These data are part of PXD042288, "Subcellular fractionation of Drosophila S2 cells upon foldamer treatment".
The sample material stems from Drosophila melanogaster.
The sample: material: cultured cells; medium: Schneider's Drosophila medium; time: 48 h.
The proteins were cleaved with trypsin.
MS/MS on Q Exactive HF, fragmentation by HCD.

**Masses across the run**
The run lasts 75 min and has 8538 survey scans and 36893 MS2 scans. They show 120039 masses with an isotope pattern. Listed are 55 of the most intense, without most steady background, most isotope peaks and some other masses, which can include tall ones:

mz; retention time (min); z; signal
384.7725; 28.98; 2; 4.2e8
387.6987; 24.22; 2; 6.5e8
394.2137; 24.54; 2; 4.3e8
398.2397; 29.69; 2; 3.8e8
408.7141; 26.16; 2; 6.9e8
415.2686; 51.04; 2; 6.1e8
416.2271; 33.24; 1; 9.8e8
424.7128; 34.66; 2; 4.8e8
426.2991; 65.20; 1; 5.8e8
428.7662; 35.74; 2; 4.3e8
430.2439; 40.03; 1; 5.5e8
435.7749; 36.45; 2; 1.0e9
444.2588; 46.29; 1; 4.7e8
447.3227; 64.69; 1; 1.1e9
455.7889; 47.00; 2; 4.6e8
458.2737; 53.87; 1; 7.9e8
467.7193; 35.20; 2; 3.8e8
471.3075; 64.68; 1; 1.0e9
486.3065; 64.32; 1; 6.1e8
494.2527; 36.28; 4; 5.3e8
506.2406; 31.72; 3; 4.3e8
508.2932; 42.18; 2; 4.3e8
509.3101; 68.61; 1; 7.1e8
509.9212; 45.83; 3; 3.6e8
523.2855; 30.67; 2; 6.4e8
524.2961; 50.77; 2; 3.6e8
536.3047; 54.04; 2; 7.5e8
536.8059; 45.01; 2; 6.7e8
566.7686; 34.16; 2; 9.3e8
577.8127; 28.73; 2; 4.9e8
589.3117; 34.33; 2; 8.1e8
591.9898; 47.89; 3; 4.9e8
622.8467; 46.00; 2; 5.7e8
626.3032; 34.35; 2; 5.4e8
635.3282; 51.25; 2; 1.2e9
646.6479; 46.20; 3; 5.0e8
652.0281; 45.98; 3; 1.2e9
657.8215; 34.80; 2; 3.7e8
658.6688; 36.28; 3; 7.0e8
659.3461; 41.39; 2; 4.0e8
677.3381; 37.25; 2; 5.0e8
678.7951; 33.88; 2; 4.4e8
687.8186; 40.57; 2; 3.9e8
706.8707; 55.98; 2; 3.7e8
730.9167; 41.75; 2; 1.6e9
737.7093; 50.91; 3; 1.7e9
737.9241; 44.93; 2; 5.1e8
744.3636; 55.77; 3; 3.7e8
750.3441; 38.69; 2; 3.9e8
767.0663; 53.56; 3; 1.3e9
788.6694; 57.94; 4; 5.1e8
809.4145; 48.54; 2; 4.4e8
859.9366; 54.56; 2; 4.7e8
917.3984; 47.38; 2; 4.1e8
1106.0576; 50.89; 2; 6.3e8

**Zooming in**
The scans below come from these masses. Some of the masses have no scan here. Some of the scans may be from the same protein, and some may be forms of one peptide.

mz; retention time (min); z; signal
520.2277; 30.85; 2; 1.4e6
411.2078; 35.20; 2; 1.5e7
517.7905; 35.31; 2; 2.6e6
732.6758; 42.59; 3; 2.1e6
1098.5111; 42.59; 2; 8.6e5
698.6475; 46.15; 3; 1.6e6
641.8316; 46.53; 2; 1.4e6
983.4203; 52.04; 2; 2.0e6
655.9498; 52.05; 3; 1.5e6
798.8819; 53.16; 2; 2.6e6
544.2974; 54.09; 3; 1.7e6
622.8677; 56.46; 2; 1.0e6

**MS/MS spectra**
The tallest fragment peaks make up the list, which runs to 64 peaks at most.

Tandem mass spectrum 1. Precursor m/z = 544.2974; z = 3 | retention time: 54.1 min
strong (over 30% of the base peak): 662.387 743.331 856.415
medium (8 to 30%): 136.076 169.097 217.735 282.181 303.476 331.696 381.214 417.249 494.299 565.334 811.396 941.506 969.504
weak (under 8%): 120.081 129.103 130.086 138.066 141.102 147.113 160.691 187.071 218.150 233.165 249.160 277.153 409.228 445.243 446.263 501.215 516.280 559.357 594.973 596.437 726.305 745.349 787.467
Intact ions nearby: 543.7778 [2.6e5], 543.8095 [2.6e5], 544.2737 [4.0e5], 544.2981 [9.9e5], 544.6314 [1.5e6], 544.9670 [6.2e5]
Likeliest peptide: NDRELDLIPALYAK (prob. 99%)
Protein: Jak pathway signal transduction adaptor molecule (Stam, Q9XTL2)
Fragment ions:
b6: 743.331
y6: 662.387
b7: 856.415
y6(2+): 331.696
int(IPA): 282.181
y3: 381.214
b8: 969.504
y5: 565.334
int(PA): 169.097
a8: 941.506
Imm-Y: 136.076
y4: 494.299
int(PALYA): 516.280
int(PALY): 445.243
y2: 218.150
int(LY-CO): 249.160
y1: 147.113
b6-NH3: 726.305
y1-H2O: 129.103
int(PA-CO): 141.102
int(LY): 277.153
y1-NH3: 130.086

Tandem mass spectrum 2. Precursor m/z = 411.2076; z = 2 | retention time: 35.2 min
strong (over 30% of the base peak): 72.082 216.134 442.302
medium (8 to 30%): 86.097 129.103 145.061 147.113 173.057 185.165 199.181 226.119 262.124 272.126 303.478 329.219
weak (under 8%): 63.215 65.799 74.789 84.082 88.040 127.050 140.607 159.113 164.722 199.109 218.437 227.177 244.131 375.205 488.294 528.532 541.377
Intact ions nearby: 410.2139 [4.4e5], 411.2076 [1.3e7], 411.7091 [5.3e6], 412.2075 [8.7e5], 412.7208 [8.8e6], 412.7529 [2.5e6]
Likeliest peptide: unknown

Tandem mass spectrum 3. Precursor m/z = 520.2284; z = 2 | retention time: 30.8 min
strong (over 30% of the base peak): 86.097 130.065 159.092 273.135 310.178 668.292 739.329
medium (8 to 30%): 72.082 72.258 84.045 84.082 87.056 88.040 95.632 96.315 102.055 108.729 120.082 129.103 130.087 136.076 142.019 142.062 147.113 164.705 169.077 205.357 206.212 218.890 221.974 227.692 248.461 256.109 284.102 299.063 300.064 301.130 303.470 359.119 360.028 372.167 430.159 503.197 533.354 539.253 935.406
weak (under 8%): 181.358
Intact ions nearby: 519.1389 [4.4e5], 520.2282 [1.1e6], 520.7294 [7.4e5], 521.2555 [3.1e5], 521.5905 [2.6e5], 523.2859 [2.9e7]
Likeliest peptide: NWAENDYK (prob. 99%)
Protein: Jak pathway signal transduction adaptor molecule (Stam, Q9XTL2)
Fragment ions:
a2: 273.135
y6: 739.329
y2: 310.178
Imm-W: 159.092
y5: 668.292
y1: 147.113
int(AEND): 430.159
y1-H2O: 129.103
Imm-K-NH3: 84.082
Imm-D: 88.040
Imm-Y: 136.076
Imm-E: 102.055
b2: 301.130
y4: 539.253
int(END): 359.119
b2-NH3: 284.102
Imm-E-H2O: 84.045
a1: 87.056
b3: 372.167
y1-NH3: 130.087

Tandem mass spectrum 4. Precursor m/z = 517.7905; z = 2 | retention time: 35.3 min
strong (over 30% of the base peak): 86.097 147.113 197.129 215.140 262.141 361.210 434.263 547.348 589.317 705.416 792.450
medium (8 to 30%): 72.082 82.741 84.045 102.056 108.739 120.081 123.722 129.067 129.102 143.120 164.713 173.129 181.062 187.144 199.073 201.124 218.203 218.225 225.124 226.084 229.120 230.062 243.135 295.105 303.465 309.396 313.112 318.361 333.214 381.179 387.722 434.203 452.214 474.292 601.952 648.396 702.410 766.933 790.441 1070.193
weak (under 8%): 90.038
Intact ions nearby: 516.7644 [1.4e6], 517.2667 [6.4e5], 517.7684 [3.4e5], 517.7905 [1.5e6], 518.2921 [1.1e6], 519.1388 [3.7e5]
Likeliest peptide: ELSGTLTSVK (prob. 99%)
Protein: CHOp24, isoform A (CHOp24, Q9W4K0)
Fragment ions:
a2: 215.140
y8: 792.450
Imm-L/I: 86.097
y7: 705.416
y1: 147.113
y4: 434.263
y5: 547.348
a1: 102.056
Imm-E-H2O: 84.045
int(LS): 201.124
b2: 243.135
y6: 648.396
Imm-V: 72.082
int(LS-CO): 173.129
b2-H2O: 225.124
y8-H2O(2+): 387.722
y3: 333.214
y1-H2O: 129.102
Probable co-eluting peptide: ENSIDIVDK (2+, m/z 516.76): y2 262.141, y3 361.210, y4 474.292, y5 589.317, y6 702.410

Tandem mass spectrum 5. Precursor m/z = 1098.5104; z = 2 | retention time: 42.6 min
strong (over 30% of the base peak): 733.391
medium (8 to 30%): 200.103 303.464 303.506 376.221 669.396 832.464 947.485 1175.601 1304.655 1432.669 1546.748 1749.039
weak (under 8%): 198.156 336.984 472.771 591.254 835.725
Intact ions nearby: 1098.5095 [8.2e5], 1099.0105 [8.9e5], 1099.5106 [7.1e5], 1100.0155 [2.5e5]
Likeliest peptide: AQEGTYNQEEVDVPLM(ox)TQK (prob. 90%)
Protein: Guanine nucleotide exchange factor MSS4 homolog (strat, Q9VLP3)
Fragment ions:
y6: 733.391
y6-CH4SO: 669.396
y7: 832.464
y10: 1175.601
y11: 1304.655
y13: 1546.748
b2: 200.103
y8: 947.485
y3: 376.221

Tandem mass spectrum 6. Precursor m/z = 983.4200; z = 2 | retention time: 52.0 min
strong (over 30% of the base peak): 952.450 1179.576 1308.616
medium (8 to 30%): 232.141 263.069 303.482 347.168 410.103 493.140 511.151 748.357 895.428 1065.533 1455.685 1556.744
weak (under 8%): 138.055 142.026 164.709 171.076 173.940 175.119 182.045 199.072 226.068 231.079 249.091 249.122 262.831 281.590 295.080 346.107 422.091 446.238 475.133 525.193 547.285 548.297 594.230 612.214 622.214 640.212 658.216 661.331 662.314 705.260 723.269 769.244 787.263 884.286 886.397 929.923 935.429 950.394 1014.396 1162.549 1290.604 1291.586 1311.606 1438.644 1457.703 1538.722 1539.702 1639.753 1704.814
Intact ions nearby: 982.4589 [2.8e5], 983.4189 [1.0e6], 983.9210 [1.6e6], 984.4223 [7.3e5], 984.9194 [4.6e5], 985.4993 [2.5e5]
Likeliest peptide: DM(ox)M(ox)TFENIGFSNTVDGR (prob. 99%)
Protein: Guanine nucleotide exchange factor MSS4 homolog (strat, Q9VLP3)
Fragment ions:
y9: 952.450
y11: 1179.576
y12: 1308.616
y7: 748.357
y2: 232.141
y13: 1455.685
y10: 1065.533
y8: 895.428
y14: 1556.744
b2: 263.069
b4-H2O: 493.140
y3: 347.168
b4: 511.151
b3: 410.103
y6: 661.331
b5-H2O: 640.212
y9-NH3: 935.429
y12-NH3: 1291.586
y4: 446.238
b8-CH4SO: 950.394
b3-CH4SO: 346.107
y12-H2O: 1290.604
b6: 787.263
y5: 547.285
b6-CH4SO: 723.269
int(M(ox)T): 249.091
y11-NH3: 1162.549
y1: 175.119
b6-H2O: 769.244
b8: 1014.396
y13-NH3: 1438.644
b7-NH3: 884.286
b5: 658.216
y14-NH3: 1539.702
y14-H2O: 1538.722
int(M(ox)T-H2O): 231.079
b2-CH4SO: 199.072
int(M(ox)M(ox)): 295.080
int(TF): 249.122

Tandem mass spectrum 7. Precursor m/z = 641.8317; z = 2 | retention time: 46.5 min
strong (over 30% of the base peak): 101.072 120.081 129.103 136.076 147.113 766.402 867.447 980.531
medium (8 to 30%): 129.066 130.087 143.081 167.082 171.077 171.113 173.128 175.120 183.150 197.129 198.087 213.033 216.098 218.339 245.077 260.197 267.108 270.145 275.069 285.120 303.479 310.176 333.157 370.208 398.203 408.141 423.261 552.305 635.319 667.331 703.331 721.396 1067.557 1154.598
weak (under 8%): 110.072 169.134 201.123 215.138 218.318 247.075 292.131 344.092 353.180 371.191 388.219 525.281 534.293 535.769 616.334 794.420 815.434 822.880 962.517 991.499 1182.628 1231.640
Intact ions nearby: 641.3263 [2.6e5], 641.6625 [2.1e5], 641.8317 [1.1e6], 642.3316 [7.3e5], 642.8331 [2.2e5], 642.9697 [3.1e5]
Likeliest peptide: GASSLTVDEYLK (prob. 99%)
Protein: RE16047p (Dmel\CG8097, Q9VXT0)
Fragment ions:
y7: 867.447
y6: 766.402
y1: 147.113
y8: 980.531
a2: 101.072
Imm-Y: 136.076
y1-H2O: 129.103
y5: 667.331
b2: 129.066
y1-NH3: 130.087
b4-H2O: 285.120
y2: 260.197
y3: 423.261
y4: 552.305
y10: 1154.598
b3: 216.098
b3-H2O: 198.087
int(SL-CO): 173.128
y9: 1067.557
int(DEY): 408.141
int(LT-H2O): 197.129
int(DE): 245.077
b5-H2O: 398.203
int(SL): 201.123
int(LT): 215.138
y8-H2O: 962.517
b7: 616.334
y4-H2O: 534.293
y9-H2O(2+): 525.281

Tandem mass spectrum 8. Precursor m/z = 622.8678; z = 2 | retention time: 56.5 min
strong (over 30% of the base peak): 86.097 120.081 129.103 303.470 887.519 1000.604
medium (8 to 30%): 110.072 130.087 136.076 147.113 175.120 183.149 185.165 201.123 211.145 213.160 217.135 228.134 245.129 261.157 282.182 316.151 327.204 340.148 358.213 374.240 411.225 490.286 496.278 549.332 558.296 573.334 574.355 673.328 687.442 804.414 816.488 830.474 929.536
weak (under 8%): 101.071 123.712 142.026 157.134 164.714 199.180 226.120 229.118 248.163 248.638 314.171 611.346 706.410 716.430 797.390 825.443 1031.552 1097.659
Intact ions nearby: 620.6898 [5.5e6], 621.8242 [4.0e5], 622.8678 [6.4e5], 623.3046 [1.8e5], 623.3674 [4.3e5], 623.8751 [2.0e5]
Likeliest peptide: FPLAEITVLNK (prob. 99%)
Protein: RE16047p (Dmel\CG8097, Q9VXT0)
Fragment ions:
Imm-L/I: 86.097
y8: 887.519
Imm-F: 120.081
y9: 1000.604
y1-H2O: 129.103
y2: 261.157
y10(2+): 549.332
int(VL-CO): 185.165
a2: 217.135
y1: 147.113
b2: 245.129
int(PL-CO): 183.149
y7: 816.488
y3: 374.240
int(PL): 211.145
y5: 574.355
int(PLAE): 411.225
int(PLA): 282.182
int(VL): 213.160
y1-NH3: 130.087
int(TV): 201.123
int(LN): 228.134
y6: 687.442
b3: 358.213
int(VLN): 327.204
b5: 558.296
y10: 1097.659
int(LAE): 314.171

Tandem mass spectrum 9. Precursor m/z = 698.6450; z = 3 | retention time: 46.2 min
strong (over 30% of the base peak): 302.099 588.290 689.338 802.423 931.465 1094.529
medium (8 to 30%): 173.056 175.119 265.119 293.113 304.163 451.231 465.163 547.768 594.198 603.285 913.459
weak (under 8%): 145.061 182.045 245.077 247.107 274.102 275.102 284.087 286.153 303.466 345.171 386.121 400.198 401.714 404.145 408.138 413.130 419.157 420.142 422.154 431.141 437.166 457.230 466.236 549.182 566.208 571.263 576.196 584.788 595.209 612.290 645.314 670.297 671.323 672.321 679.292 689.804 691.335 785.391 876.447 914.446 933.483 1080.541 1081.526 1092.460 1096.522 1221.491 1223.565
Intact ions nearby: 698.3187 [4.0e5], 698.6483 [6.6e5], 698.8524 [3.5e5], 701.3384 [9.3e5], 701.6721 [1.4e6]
Likeliest peptide: DM(ox)M(ox)TFENIGFSNTVDGRK (prob. 55%)
Protein: Guanine nucleotide exchange factor MSS4 homolog (strat, Q9VLP3), if the peptide is right
Fragment ions:
y10: 1080.541
y8: 876.447

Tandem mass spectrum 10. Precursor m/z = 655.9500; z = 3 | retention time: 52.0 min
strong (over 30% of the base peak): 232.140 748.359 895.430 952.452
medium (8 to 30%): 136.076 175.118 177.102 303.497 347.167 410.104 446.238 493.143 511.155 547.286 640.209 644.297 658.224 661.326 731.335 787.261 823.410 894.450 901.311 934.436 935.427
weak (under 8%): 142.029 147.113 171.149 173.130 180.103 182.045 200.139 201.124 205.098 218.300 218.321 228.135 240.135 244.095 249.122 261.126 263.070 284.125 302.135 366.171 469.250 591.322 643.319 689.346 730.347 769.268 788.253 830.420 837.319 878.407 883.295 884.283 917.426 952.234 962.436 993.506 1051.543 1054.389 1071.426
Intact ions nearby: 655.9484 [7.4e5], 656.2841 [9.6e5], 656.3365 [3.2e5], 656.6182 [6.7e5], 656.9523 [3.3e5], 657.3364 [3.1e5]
The same neutral mass as scan 6, in a different charge state and at about the same time. Shared peaks include that scan's y2, y3, y4, y5, y6, y7, y8 and y9.
Likeliest peptide: DM(ox)M(ox)TFENIGFSNTVDGR (prob. 99%)
Protein: Guanine nucleotide exchange factor MSS4 homolog (strat, Q9VLP3)
Fragment ions:
y9: 952.452
y7: 748.359
y2: 232.140
y8: 895.430
y6: 661.326
b7: 901.311
b6: 787.261
b4: 511.155
y5: 547.286
b5-H2O: 640.209
y9-H2O: 934.436
y7-NH3: 731.335
y3: 347.167
y4: 446.238
y9-NH3: 935.427
b5: 658.224
b3: 410.104
int(GF-CO): 177.102
y1: 175.118
y6-NH3: 644.297
b4-H2O: 493.143
b7-H2O: 883.295
y7-H2O: 730.347
b2: 263.070
int(NI): 228.135
b7-NH3: 884.283
b9-NH3: 1054.389
int(TV-CO): 173.130
y8-NH3: 878.407
int(TF): 249.122
y7-NH3(2+): 366.171
int(NI-CO): 200.139
b6-H2O: 769.268
int(TV): 201.124
b9: 1071.426
int(EN): 244.095
y6-H2O: 643.319
int(GF): 205.098

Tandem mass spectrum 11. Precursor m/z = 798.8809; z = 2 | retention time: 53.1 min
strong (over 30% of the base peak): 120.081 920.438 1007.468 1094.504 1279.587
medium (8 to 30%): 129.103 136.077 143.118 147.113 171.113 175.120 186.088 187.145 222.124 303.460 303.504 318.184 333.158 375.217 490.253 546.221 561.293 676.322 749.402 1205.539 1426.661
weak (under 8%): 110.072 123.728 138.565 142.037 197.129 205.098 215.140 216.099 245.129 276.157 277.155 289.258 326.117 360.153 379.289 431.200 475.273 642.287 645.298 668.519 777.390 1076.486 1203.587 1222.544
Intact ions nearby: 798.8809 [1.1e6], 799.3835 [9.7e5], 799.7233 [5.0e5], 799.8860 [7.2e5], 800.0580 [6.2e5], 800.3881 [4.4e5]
Likeliest peptide: GIFGQSSPFDADVEK (prob. 99%)
Protein: Jak pathway signal transduction adaptor molecule (Stam, Q9XTL2)
Fragment ions:
y8: 920.438
Imm-F: 120.081
y10: 1094.504
y12: 1279.587
y9: 1007.468
a2: 143.118
int(FGQ): 333.158
int(PFDAD): 546.221
b2: 171.113
y6: 676.322
y4: 490.253
y1: 147.113
y5: 561.293
y1-H2O: 129.103
y11-NH3: 1205.539
int(GQ): 186.088
b3: 318.184
y13: 1426.661
y10-H2O: 1076.486
int(QS): 216.099
int(FG): 205.098
b12: 1222.544
y2: 276.157
int(GQSS): 360.153
int(PF): 245.129

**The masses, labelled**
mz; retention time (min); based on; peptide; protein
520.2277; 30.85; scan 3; NWAENDYK; Stam
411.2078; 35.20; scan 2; unlabelled; -
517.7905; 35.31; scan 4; ELSGTLTSVK; CHOp24
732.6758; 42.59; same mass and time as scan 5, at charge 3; AQEGTYNQEEVDVPLM(ox)TQK; strat
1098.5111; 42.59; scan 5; AQEGTYNQEEVDVPLM(ox)TQK; strat
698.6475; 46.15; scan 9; DM(ox)M(ox)TFENIGFSNTVDGRK (uncertain); strat, if the peptide is right
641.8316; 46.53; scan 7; GASSLTVDEYLK; RE16047p (Q9VXT0)
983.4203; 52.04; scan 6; DM(ox)M(ox)TFENIGFSNTVDGR; strat
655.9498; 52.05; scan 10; DM(ox)M(ox)TFENIGFSNTVDGR; strat
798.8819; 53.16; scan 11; GIFGQSSPFDADVEK; Stam
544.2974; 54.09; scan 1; NDRELDLIPALYAK; Stam
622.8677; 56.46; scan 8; FPLAEITVLNK; RE16047p (Q9VXT0)

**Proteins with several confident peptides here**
- Scans 1, 3 and 11: 3 peptides of Jak pathway signal transduction adaptor molecule (Stam, Q9XTL2). These scans cover residues 2-16 and 115-136 of its 689 residues.
- Scans 5, 6 and 10: 2 peptides of Guanine nucleotide exchange factor MSS4 homolog (strat, Q9VLP3). These scans cover residues 32-50 and 71-87 of its 122 residues. Scan 9 may belong here too.
- Scans 7 and 8: 2 peptides of RE16047p (Dmel\CG8097, Q9VXT0). These scans cover residues 102-112 and 235-246 of its 446 residues.